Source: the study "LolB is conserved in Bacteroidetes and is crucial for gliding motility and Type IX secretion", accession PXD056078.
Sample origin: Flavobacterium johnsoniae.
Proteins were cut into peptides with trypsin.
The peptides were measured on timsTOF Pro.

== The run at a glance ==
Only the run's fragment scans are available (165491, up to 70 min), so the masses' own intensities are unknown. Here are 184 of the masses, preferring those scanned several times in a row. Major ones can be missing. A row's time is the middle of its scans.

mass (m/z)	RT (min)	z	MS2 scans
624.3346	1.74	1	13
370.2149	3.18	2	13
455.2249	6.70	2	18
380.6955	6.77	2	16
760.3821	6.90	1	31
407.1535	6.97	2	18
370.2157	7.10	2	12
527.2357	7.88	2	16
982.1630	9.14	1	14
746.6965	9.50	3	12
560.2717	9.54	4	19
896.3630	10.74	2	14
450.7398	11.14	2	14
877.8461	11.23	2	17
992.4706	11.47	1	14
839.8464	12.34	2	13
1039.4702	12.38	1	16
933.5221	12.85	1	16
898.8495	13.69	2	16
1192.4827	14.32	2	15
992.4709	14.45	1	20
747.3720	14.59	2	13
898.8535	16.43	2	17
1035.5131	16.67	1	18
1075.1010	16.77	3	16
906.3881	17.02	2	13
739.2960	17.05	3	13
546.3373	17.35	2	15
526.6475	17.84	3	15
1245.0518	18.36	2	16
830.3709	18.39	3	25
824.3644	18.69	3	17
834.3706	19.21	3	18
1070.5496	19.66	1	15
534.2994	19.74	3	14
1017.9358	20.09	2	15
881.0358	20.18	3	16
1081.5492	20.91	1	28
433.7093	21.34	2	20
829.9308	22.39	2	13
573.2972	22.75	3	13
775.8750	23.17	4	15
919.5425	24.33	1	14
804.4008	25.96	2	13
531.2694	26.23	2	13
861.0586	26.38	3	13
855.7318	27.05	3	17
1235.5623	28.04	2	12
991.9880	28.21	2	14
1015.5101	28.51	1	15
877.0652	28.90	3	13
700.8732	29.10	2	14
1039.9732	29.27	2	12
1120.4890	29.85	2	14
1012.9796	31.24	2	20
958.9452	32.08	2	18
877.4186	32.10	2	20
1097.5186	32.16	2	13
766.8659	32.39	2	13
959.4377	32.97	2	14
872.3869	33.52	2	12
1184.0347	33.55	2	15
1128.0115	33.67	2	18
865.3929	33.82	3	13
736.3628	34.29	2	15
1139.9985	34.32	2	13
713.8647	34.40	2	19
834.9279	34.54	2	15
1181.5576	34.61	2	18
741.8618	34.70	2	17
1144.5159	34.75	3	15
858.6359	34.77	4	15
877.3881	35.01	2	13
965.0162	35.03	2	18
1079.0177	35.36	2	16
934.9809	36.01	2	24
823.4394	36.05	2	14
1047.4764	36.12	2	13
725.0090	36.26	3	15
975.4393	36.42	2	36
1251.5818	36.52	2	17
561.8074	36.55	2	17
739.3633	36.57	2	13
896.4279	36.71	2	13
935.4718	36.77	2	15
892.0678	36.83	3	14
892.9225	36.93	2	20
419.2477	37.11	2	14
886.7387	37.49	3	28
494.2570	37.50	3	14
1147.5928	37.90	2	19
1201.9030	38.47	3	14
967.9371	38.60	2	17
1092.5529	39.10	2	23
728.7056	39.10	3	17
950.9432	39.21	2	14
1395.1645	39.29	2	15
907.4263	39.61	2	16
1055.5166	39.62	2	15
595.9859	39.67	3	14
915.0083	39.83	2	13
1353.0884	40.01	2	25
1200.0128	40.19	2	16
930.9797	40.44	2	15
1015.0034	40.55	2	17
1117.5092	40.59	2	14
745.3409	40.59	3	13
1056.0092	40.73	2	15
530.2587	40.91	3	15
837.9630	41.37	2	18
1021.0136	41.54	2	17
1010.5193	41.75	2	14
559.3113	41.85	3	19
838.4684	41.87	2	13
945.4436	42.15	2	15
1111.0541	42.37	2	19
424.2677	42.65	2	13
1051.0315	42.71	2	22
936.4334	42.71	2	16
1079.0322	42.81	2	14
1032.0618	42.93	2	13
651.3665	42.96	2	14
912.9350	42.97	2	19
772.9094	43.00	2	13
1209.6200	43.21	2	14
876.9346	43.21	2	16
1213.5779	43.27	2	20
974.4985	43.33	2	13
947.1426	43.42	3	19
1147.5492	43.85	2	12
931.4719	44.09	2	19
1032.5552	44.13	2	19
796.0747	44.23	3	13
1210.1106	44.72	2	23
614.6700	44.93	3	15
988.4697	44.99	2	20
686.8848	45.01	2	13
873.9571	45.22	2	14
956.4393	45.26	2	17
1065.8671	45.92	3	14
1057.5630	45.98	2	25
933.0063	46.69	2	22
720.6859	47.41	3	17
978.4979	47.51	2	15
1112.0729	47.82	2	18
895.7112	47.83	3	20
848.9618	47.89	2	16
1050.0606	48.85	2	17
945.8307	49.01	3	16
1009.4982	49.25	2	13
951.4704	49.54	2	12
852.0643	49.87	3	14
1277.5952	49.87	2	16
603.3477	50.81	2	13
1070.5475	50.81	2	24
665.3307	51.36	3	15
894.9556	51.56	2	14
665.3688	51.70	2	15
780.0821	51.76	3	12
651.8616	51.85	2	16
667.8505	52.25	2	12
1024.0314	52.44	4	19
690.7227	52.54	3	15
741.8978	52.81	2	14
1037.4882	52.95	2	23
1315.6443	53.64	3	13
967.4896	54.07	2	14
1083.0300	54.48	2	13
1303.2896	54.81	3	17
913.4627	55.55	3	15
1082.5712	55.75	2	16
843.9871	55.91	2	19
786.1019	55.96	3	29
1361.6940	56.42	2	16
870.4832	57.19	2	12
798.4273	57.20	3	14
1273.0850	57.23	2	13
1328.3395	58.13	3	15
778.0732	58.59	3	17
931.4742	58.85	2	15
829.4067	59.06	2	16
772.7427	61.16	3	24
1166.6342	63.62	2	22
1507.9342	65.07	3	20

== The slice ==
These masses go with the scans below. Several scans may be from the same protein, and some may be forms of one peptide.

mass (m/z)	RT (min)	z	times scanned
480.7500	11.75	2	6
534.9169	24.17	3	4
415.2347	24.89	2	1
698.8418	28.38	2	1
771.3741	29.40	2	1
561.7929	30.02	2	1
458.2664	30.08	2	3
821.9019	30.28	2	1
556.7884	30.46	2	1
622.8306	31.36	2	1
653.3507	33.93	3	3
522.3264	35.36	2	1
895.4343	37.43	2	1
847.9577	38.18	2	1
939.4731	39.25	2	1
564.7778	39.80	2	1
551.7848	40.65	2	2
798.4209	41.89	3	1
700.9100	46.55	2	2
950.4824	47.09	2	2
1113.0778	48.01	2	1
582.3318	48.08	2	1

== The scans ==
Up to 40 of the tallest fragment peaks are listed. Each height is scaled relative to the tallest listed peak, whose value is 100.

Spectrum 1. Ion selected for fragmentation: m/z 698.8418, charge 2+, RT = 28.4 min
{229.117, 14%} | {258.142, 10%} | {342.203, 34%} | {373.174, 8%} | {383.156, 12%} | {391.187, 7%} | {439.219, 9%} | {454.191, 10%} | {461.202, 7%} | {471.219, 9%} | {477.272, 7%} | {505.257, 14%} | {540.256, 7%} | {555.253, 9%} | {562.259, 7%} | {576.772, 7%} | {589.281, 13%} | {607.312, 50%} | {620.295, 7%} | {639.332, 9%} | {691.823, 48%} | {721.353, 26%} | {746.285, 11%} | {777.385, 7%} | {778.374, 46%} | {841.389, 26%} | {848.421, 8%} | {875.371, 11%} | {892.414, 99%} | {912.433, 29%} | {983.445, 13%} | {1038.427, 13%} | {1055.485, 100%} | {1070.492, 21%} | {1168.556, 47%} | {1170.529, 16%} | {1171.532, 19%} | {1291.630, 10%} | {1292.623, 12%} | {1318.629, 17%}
Match: DILYNGNPAYEK
Probability: 0.99
Protein: Protein nucleotidyltransferase YdiU (ydiU, A5FG48)
Fragment assignments: b2 229.117 | y2-H2O 258.142 | b3 342.203 | y3 439.219 | internal PAYE 461.202 | a4 477.272 | b4 505.257 | y5 607.312 | y6 721.353 | y7 778.374 | y8 892.414 | y9 1055.485 | y10 1168.556

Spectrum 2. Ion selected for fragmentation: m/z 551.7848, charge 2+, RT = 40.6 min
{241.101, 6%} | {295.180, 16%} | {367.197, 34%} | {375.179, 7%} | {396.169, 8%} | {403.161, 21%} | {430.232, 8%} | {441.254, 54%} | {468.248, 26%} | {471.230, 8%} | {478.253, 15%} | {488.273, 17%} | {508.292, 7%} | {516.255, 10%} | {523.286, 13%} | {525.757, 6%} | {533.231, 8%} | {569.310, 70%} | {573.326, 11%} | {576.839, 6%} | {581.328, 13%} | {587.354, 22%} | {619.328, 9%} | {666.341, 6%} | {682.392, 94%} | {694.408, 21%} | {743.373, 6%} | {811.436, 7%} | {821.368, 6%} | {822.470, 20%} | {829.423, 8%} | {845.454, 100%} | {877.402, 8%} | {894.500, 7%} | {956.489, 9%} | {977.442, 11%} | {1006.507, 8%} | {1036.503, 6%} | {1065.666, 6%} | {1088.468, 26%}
Match: EQYLQFFK
Probability: 0.98
Protein: Protein nucleotidyltransferase YdiU (ydiU, A5FG48)
Fragment assignments: b3-H2O 403.161 | y3 441.254 | b4-H2O 516.255 | y4 569.310 | y5 682.392 | y6 845.454 | y7-NH3 956.489

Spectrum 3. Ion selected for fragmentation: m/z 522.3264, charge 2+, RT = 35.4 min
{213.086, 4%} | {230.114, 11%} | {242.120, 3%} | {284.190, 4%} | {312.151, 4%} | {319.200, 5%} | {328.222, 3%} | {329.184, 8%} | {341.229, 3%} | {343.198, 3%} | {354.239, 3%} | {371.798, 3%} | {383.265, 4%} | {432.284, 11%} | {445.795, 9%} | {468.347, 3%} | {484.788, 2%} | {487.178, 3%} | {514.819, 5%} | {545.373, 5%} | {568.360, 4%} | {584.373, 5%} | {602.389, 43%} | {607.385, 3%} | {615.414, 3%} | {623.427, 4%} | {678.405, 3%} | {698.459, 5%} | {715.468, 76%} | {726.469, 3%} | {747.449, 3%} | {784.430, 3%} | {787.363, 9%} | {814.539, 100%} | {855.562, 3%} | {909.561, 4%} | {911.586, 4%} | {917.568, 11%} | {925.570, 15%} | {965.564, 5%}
Match: TQVIGILATK
Probability: 0.99
Protein: Glutamate racemase (murI, A0A1M5G2U2)
Fragment assignments: b2-NH3 213.086 | b2 230.114 | b3-NH3 312.151 | y3 319.200 | b3 329.184 | internal VIGI 383.265 | y4 432.284 | y5 545.373 | y6-H2O 584.373 | y6 602.389 | y7 715.468 | y8 814.539 | y9-NH3 925.570

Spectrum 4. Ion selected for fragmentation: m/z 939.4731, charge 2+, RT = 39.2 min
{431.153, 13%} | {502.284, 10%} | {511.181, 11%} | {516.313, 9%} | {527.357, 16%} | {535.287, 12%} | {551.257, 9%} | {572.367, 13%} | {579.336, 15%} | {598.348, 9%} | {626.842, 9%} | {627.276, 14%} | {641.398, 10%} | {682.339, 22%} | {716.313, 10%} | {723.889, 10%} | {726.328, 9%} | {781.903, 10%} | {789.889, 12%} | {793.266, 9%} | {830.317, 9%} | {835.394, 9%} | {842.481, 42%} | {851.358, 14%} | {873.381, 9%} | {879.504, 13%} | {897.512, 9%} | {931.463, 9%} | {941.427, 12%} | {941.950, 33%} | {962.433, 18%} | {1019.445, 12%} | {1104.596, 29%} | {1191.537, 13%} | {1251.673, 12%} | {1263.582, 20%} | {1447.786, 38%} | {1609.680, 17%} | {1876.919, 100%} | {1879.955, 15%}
Match: NNSDPVFYVNSNPAVLK
Probability: 0.90
Protein: Glutamate racemase (murI, A0A1M5G2U2)
Fragment assignments: b4 431.153 | b5-NH3 511.181 | y5 527.357 | b6 627.276 | y6 641.398 | y14^2+ 781.903 | y8 842.481 | b9-NH3 1019.445 | y10 1104.596 | y11 1251.673 | y13 1447.786

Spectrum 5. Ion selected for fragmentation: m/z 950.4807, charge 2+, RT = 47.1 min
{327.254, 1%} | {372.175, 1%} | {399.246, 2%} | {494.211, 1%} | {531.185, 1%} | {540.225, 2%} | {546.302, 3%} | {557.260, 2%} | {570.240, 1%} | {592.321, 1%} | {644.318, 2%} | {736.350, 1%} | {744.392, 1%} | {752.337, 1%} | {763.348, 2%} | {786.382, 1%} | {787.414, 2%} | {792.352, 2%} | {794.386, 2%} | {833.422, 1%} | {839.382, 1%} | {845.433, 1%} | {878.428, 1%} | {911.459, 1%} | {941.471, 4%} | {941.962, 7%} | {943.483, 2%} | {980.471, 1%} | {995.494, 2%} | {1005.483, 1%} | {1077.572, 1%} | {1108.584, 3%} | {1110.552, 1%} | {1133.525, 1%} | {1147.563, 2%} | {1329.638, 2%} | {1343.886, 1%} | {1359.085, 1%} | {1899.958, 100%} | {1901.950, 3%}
Match: unknown

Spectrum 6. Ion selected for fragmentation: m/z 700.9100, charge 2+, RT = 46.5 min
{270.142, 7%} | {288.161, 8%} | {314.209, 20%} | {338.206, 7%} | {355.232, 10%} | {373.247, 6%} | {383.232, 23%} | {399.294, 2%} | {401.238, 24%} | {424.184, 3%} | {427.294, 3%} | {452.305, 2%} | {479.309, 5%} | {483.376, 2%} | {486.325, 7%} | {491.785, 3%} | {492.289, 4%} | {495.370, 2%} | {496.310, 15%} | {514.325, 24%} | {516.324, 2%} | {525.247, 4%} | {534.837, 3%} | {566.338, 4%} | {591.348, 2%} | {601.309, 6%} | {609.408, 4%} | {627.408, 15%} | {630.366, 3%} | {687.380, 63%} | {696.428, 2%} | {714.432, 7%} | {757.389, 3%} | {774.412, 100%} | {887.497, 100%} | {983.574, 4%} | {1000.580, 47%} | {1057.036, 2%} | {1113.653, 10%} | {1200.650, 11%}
Match: SLSLILSGDQVLR
Probability: 0.99
Protein: Protein nucleotidyltransferase YdiU (ydiU, A5FG48)
Fragment assignments: b3-H2O 270.142 | internal LSL 314.209 | a4 373.247 | b4-H2O 383.232 | b4 401.238 | internal LSLI 427.294 | y9-H2O^2+ 491.785 | b5-H2O 496.310 | b5 514.325 | b6 627.408 | y6 687.380 | b7-H2O 696.428 | y7-NH3 757.389 | y7 774.412 | y8 887.497 | y9 1000.580

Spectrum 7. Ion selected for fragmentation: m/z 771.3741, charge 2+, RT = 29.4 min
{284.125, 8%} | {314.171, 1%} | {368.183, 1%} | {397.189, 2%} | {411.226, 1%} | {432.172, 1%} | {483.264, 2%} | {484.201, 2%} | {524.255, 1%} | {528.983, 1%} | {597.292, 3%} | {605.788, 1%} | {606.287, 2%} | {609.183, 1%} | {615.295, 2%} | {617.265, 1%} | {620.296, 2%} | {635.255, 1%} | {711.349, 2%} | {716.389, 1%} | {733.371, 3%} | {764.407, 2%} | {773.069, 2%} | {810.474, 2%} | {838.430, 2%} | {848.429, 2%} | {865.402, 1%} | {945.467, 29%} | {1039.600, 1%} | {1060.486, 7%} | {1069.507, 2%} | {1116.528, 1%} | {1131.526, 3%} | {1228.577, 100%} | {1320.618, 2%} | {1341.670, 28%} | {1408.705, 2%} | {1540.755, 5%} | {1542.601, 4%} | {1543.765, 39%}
Match: AELPADPDLTNETR
Probability: 0.99
Protein: Protein nucleotidyltransferase YdiU (ydiU, A5FG48)
Fragment assignments: internal PAD 284.125 | b3 314.171 | b4 411.226 | b6 597.292 | y11-H2O^2+ 605.788 | y11-NH3^2+ 606.287 | y5 620.296 | y6 733.371 | y8 945.467 | y9 1060.486 | y10 1131.526 | y11 1228.577 | y12 1341.670

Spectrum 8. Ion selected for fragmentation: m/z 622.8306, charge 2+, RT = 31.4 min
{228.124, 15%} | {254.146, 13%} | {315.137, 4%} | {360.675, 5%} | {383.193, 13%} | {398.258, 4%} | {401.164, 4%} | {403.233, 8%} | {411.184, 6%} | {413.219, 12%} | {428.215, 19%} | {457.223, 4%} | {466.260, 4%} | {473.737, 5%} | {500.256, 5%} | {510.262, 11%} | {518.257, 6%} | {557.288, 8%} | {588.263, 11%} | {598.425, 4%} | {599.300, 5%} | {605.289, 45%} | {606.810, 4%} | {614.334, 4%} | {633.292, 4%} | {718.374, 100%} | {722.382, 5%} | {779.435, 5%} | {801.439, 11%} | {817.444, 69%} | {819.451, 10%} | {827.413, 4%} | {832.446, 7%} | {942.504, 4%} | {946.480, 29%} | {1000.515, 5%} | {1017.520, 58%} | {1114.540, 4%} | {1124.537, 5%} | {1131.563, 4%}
Match: LNAEVLSDEVR
Probability: 0.99
Protein: Protein nucleotidyltransferase YdiU (ydiU, A5FG48)
Fragment assignments: y3 403.233 | b4-NH3 411.184 | b4 428.215 | b5-NH3 510.262 | y4 518.257 | y5-NH3 588.263 | y5 605.289 | y6 718.374 | y7 817.444 | y8 946.480 | y9 1017.520 | y10-NH3 1114.540 | y10 1131.563

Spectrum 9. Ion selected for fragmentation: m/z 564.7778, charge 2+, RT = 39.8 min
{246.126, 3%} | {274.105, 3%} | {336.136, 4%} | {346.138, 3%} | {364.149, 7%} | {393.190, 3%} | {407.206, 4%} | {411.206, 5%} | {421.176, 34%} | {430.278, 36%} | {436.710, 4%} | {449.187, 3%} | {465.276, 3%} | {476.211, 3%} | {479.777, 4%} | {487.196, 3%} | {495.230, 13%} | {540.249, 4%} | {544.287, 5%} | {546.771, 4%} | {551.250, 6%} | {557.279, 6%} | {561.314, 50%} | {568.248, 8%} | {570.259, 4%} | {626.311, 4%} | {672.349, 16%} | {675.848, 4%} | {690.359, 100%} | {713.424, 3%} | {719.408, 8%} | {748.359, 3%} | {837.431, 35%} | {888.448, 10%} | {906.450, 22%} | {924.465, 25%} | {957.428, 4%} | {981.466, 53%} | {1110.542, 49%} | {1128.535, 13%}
Match: FGSFEMLAAR
Probability: 0.99
Protein: Protein nucleotidyltransferase YdiU (ydiU, A5FG48)
Fragment assignments: internal SFE-H2O 346.138 | internal SFE 364.149 | internal GSFE 421.176 | y4 430.278 | a5 540.249 | y5-NH3 544.287 | y5 561.314 | b5 568.248 | y6-H2O 672.349 | y6 690.359 | y7 837.431 | y8-H2O 906.450 | y8 924.465 | y9 981.466

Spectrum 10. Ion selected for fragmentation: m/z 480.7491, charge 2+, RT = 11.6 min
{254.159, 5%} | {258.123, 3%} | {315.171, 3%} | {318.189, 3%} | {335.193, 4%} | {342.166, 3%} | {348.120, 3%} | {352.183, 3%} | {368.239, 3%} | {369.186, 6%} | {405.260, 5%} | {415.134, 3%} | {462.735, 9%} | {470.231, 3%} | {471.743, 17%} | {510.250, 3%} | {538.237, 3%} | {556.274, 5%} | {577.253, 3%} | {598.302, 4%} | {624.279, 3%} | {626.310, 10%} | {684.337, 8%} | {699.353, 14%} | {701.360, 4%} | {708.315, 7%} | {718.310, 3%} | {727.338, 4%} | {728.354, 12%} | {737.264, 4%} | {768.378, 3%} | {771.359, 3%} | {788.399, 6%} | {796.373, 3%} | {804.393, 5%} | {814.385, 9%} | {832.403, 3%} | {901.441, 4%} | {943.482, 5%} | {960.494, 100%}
Match: RPDWATSK
Probability: 0.99
Protein: Protein nucleotidyltransferase YdiU (ydiU, A5FG48)
Fragment assignments: b2 254.159 | y3 335.193 | b3 369.186 | precursor-H2O^2+ 471.743 | b4-NH3 538.237 | b5 626.310 | a6 699.353 | b6 727.338 | b7-H2O 796.373 | y7 804.393 | b7 814.385 | precursor 960.494

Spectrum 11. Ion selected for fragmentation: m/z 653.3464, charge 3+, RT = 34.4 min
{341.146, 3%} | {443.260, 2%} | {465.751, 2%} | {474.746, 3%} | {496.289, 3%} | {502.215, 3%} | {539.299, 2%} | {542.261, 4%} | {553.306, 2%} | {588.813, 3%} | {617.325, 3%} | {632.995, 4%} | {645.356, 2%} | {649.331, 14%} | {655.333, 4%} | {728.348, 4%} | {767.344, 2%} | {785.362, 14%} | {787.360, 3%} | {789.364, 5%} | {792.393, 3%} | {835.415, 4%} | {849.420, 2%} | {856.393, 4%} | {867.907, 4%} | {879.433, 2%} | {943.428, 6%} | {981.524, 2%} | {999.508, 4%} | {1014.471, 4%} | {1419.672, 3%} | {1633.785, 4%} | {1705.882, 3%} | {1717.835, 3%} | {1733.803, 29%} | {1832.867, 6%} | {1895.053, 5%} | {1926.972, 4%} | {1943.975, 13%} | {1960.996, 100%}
Match: none found
A peptide near this m/z would explain some peaks: KVTVDKFEASAGWFM[+15.9949]TK/3 at m/z 654.33, with y4 542.261 | y5 728.348 | y6 785.362 | y8 943.428 | y9 1014.471

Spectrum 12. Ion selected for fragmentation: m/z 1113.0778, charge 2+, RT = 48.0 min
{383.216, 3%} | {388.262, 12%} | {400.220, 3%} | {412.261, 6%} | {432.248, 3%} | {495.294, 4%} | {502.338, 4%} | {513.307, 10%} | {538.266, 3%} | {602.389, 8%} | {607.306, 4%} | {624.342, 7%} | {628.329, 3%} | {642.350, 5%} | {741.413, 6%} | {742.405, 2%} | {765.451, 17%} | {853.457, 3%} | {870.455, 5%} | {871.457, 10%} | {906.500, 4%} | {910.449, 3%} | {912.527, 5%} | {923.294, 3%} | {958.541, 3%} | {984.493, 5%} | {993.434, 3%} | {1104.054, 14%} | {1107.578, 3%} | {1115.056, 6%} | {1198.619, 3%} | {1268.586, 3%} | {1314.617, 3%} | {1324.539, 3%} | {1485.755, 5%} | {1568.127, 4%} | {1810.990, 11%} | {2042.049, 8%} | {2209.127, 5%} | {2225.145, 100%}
Match: AINLTEVENNNTFYTLQLK
Probability: 0.99
Protein: Protein nucleotidyltransferase YdiU (ydiU, A5FG48)
Fragment assignments: y3 388.262 | b4 412.261 | b5-H2O 495.294 | b5 513.307 | y5 602.389 | b6-H2O 624.342 | b6 642.350 | b7 741.413 | y6 765.451 | b8 870.455 | y7 912.527 | b9 984.493 | precursor-H2O^2+ 1104.054 | precursor 2225.145

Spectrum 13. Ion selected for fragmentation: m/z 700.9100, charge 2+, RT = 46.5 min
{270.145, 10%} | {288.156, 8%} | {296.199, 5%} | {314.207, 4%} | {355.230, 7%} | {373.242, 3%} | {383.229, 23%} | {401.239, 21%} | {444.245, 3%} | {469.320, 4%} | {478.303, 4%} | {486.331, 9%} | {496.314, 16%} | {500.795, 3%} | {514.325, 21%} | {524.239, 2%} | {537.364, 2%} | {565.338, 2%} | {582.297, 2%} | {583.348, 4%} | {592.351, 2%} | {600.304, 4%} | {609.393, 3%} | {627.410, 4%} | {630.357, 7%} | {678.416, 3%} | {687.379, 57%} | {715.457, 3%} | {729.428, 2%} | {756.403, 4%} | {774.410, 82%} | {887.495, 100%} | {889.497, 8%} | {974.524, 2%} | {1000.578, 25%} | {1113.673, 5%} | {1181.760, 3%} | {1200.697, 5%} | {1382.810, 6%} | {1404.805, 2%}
Same precursor as scan 6 and at about the same time. The peaks in common include scan 6's b4, b5, b6, y6, y7, y8 and y9.
Match: SLSLILSGDQVLR
Probability: 0.99
Protein: Protein nucleotidyltransferase YdiU (ydiU, A5FG48)
Fragment assignments: b3-H2O 270.145 | b3 288.156 | internal LSL-H2O 296.199 | internal LSL 314.207 | a4 373.242 | b4-H2O 383.229 | b4 401.239 | a5 486.331 | b5-H2O 496.314 | y9^2+ 500.795 | b5 514.325 | b6-H2O 609.393 | b6 627.410 | y5 630.357 | y6 687.379 | y7-H2O 756.403 | y7 774.410 | y8 887.495 | y9 1000.578 | y10 1113.673 | y11 1200.697

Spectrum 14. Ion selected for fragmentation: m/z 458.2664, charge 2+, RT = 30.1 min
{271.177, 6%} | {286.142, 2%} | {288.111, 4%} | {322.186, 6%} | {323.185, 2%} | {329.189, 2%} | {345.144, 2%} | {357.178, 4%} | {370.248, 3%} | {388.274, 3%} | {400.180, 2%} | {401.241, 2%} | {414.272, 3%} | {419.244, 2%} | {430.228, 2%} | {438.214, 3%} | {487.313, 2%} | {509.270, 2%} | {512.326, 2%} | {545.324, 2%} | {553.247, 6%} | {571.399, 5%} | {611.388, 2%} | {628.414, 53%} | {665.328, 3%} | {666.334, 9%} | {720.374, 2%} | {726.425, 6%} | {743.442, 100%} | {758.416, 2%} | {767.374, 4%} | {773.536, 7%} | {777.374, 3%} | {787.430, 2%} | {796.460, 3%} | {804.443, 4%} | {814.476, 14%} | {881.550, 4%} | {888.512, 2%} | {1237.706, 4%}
Match: TADGLAVLR
Probability: 0.99
Protein: Protein nucleotidyltransferase YdiU (ydiU, A5FG48)
Fragment assignments: y2-NH3 271.177 | internal DGL 286.142 | b4 345.144 | internal ADGL 357.178 | y3-NH3 370.248 | y5 571.399 | y6-NH3 611.388 | y6 628.414 | y7-NH3 726.425 | y7 743.442 | y8-H2O 796.460 | y8 814.476

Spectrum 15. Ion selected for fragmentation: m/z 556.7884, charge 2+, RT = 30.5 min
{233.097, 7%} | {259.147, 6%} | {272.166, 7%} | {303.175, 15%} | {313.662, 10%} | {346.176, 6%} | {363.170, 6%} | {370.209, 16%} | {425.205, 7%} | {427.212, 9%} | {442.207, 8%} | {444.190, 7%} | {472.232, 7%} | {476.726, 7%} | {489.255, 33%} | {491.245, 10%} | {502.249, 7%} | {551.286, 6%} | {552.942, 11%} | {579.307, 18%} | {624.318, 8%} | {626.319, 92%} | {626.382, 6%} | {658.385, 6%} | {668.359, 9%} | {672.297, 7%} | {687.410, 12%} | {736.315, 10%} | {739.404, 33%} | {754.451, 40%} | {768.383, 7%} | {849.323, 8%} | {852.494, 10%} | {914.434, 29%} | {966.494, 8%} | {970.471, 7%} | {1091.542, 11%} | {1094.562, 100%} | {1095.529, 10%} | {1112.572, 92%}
Match: EMILHWQR
Probability: 0.99
Protein: Protein nucleotidyltransferase YdiU (ydiU, A5FG48)
Fragment assignments: a2 233.097 | y2 303.175 | y4^2+ 313.662 | a3 346.176 | y5^2+ 370.209 | y3-NH3 472.232 | y3 489.255 | b5 624.318 | y4 626.319 | y5 739.404 | y6 852.494 | y7-NH3 966.494 | precursor 1112.572

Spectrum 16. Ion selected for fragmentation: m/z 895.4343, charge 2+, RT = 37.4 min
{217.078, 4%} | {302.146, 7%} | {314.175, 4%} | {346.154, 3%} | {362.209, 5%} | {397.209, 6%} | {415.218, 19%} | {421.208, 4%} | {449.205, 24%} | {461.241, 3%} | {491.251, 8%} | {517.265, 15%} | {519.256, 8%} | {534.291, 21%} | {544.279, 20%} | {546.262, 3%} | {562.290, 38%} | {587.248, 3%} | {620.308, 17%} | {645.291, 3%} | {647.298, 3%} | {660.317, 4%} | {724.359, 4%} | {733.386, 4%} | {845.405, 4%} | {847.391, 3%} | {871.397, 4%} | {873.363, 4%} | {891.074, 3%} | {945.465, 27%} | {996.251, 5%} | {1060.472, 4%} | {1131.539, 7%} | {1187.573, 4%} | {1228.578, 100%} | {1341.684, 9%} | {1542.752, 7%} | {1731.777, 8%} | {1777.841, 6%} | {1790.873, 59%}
Compared with scan 7, the neutral mass is about 248.12 Da heavier. Recurring here: that scan's y5, y6, y8, y10, y11 and y12. Moved by the same mass: scan 7's b3 to 562.290 (b5 here), b6 to 845.405 (b8 here).
Match: FTAELPADPDLTNETR
Probability: 0.99
Protein: Protein nucleotidyltransferase YdiU (ydiU, A5FG48)
Fragment assignments: b3-H2O 302.146 | internal AEL 314.175 | internal LPAD 397.209 | internal TAEL 415.218 | a4 421.208 | b4 449.205 | y4 519.256 | a5 534.291 | b5-H2O 544.279 | b5 562.290 | y5 620.308 | y6 733.386 | b8 845.405 | y8 945.465 | y10 1131.539 | y11 1228.578 | y12 1341.684

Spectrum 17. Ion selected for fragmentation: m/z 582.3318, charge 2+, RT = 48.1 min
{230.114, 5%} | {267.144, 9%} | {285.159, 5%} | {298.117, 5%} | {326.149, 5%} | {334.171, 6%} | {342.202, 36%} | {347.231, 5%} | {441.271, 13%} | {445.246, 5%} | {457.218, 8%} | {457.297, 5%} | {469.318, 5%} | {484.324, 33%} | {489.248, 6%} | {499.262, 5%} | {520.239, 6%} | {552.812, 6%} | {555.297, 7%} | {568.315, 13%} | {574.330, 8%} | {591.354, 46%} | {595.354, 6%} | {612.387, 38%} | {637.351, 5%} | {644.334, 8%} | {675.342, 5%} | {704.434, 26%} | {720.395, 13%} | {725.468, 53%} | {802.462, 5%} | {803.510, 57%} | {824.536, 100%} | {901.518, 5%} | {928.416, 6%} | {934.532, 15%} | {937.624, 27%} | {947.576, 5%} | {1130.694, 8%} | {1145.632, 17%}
Match: AGTMVLPFLSK
Probability: 0.99
Protein: MFS transporter (BKM63_18580, A0A1J7BQ95)
Fragment assignments: b3 230.114 | y3 347.231 | internal PFLS 445.246 | b6-H2O 555.297 | y5-NH3 574.330 | y5 591.354 | y6 704.434 | y7 803.510 | y8 934.532

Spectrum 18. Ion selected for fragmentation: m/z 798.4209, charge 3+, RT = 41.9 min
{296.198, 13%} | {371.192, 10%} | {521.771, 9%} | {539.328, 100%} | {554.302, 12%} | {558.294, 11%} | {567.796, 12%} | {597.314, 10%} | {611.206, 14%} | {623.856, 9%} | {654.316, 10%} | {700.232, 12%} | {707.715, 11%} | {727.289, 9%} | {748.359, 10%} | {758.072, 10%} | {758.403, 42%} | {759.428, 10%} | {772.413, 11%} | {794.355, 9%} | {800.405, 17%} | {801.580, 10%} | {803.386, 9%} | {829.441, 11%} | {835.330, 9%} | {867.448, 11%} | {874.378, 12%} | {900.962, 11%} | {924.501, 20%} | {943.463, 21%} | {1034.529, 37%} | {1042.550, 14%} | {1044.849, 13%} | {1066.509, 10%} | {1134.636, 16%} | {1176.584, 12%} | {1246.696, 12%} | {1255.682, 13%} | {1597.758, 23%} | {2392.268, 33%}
Match: no peptide assigned

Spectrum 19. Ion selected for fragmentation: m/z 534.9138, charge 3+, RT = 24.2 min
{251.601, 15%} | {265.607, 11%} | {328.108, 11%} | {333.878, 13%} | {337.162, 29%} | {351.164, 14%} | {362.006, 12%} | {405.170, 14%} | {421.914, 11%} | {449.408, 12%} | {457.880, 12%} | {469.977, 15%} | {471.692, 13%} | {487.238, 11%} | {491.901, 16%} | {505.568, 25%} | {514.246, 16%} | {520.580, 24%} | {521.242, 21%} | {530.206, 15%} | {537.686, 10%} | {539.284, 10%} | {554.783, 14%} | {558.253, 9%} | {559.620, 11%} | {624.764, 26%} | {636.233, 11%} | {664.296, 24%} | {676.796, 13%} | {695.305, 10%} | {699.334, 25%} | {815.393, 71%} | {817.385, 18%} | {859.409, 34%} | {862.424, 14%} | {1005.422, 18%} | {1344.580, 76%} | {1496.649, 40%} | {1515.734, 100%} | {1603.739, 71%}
Match: no peptide assigned

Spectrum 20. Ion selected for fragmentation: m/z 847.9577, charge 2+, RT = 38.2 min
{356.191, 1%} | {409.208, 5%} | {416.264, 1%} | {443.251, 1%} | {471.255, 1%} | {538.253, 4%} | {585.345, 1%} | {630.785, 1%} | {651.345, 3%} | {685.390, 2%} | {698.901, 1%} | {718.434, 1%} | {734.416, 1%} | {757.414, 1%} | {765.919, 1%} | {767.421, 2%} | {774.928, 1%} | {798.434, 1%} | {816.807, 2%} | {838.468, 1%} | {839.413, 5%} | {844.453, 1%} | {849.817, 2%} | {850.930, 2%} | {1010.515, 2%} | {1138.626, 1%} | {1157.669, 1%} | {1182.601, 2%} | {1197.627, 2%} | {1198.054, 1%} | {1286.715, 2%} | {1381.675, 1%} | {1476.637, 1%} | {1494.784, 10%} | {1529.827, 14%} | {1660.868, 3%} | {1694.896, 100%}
Match: SILENKYPVIEKDF
Probability: 0.99
Protein: Glutamate racemase (murI, A0A1M5G2U2)
Fragment assignments: y3 409.208 | b4 443.251 | y4 538.253 | y5 651.345 | b6 685.390 | b12-H2O^2+ 698.901 | y8 1010.515 | y9 1138.626 | b10 1157.669 | b11 1286.715 | y11 1381.675 | y12 1494.784 | b13 1529.827 | precursor 1694.896

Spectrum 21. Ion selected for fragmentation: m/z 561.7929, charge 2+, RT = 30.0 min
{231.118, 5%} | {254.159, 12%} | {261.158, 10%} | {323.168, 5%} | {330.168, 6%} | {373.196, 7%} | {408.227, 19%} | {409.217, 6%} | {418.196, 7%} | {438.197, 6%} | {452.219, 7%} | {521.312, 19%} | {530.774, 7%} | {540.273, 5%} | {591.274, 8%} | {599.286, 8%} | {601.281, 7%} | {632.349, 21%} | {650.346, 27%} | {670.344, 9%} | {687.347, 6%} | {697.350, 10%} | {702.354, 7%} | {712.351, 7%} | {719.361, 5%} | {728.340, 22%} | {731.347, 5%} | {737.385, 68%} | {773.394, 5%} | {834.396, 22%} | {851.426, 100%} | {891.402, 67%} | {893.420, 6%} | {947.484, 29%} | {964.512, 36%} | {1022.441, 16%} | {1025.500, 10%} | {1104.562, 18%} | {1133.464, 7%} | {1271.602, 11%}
Match: GTLNSELFNK
Probability: 0.99
Protein: Glutamate racemase (murI, A0A1M5G2U2)
Fragment assignments: y2 261.158 | internal SEL 330.168 | y3 408.227 | y4 521.312 | y5-H2O 632.349 | y5 650.346 | b7-H2O 697.350 | y6-H2O 719.361 | y6 737.385 | y7-NH3 834.396 | y7 851.426 | y8-NH3 947.484 | y8 964.512

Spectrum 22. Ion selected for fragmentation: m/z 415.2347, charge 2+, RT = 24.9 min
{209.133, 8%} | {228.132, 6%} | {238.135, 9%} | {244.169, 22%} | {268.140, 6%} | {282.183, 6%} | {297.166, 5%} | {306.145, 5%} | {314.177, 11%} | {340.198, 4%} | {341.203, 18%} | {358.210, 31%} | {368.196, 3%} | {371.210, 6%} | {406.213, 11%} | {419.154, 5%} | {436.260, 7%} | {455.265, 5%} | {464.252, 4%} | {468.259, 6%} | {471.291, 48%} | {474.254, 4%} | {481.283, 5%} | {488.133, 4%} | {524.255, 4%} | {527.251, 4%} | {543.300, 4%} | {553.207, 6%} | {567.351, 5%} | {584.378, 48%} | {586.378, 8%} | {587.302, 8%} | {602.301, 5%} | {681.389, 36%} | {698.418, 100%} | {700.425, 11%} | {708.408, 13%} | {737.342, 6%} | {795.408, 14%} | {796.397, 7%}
Match: MNLINPK
Probability: 0.99
Protein: Protein nucleotidyltransferase YdiU (ydiU, A5FG48)
Fragment assignments: y2 244.169 | y3-H2O 340.198 | y6-NH3^2+ 341.203 | y3 358.210 | internal NLIN 455.265 | y4 471.291 | y5-NH3 567.351 | y5 584.378 | y6-NH3 681.389 | y6 698.418

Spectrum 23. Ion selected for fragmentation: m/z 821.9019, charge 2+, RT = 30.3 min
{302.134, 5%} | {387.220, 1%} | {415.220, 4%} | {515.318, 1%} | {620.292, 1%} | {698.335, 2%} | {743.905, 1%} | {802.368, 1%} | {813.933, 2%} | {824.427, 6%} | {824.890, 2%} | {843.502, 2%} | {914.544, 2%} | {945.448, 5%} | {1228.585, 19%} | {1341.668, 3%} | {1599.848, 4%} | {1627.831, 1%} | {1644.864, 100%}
Compared with scan 7, the neutral mass is about 101.06 Da heavier. Shared peaks include scan 7's y5, y8, y11 and y12. Moved by the same mass: scan 7's b3 to 415.220 (b4 here), b6 to 698.335 (b7 here).
Match: TAELPADPDLTNETR
Probability: 0.90
Protein: Protein nucleotidyltransferase YdiU (ydiU, A5FG48)
Fragment assignments: b3 302.134 | b4 415.220 | y5 620.292 | b7 698.335 | y8 945.448 | y11 1228.585 | y12 1341.668

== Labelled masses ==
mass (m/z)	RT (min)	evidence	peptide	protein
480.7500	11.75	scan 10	RPDWATSK	ydiU
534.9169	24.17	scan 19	not assigned	-
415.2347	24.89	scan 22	MNLINPK	ydiU
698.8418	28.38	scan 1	DILYNGNPAYEK	ydiU
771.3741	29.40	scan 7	AELPADPDLTNETR	ydiU
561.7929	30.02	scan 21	GTLNSELFNK	murI
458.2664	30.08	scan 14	TADGLAVLR	ydiU
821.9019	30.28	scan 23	TAELPADPDLTNETR	ydiU
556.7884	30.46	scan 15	EMILHWQR	ydiU
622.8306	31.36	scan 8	LNAEVLSDEVR	ydiU
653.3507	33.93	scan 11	not assigned	-
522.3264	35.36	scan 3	TQVIGILATK	murI
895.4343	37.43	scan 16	FTAELPADPDLTNETR	ydiU
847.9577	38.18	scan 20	SILENKYPVIEKDF	murI
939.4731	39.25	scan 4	NNSDPVFYVNSNPAVLK	murI
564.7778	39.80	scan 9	FGSFEMLAAR	ydiU
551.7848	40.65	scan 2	EQYLQFFK	ydiU
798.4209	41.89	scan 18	not assigned	-
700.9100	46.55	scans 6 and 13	SLSLILSGDQVLR	ydiU
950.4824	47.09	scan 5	not assigned	-
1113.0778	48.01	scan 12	AINLTEVENNNTFYTLQLK	ydiU
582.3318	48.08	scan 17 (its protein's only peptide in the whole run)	AGTMVLPFLSK	MFS transporter (A0A1J7BQ95) (rests on one peptide)

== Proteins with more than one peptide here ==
- Scans 1, 2, 6, 7, 8, 9, 10, 12, 13, 14, 15, 16, 22 and 23: 13 peptides of Protein nucleotidyltransferase YdiU (ydiU, A5FG48). These scans cover residues 10-25, 105-123, 133-141, 163-187, 201-210, 237-244, 252-259, 438-448, 452-458 and 505-512 of its 522 residues.
- Scans 3, 4, 20 and 21: 4 peptides of Glutamate racemase (murI, A0A1M5G2U2). These scans cover residues 109-128 and 229-259 of its 259 residues.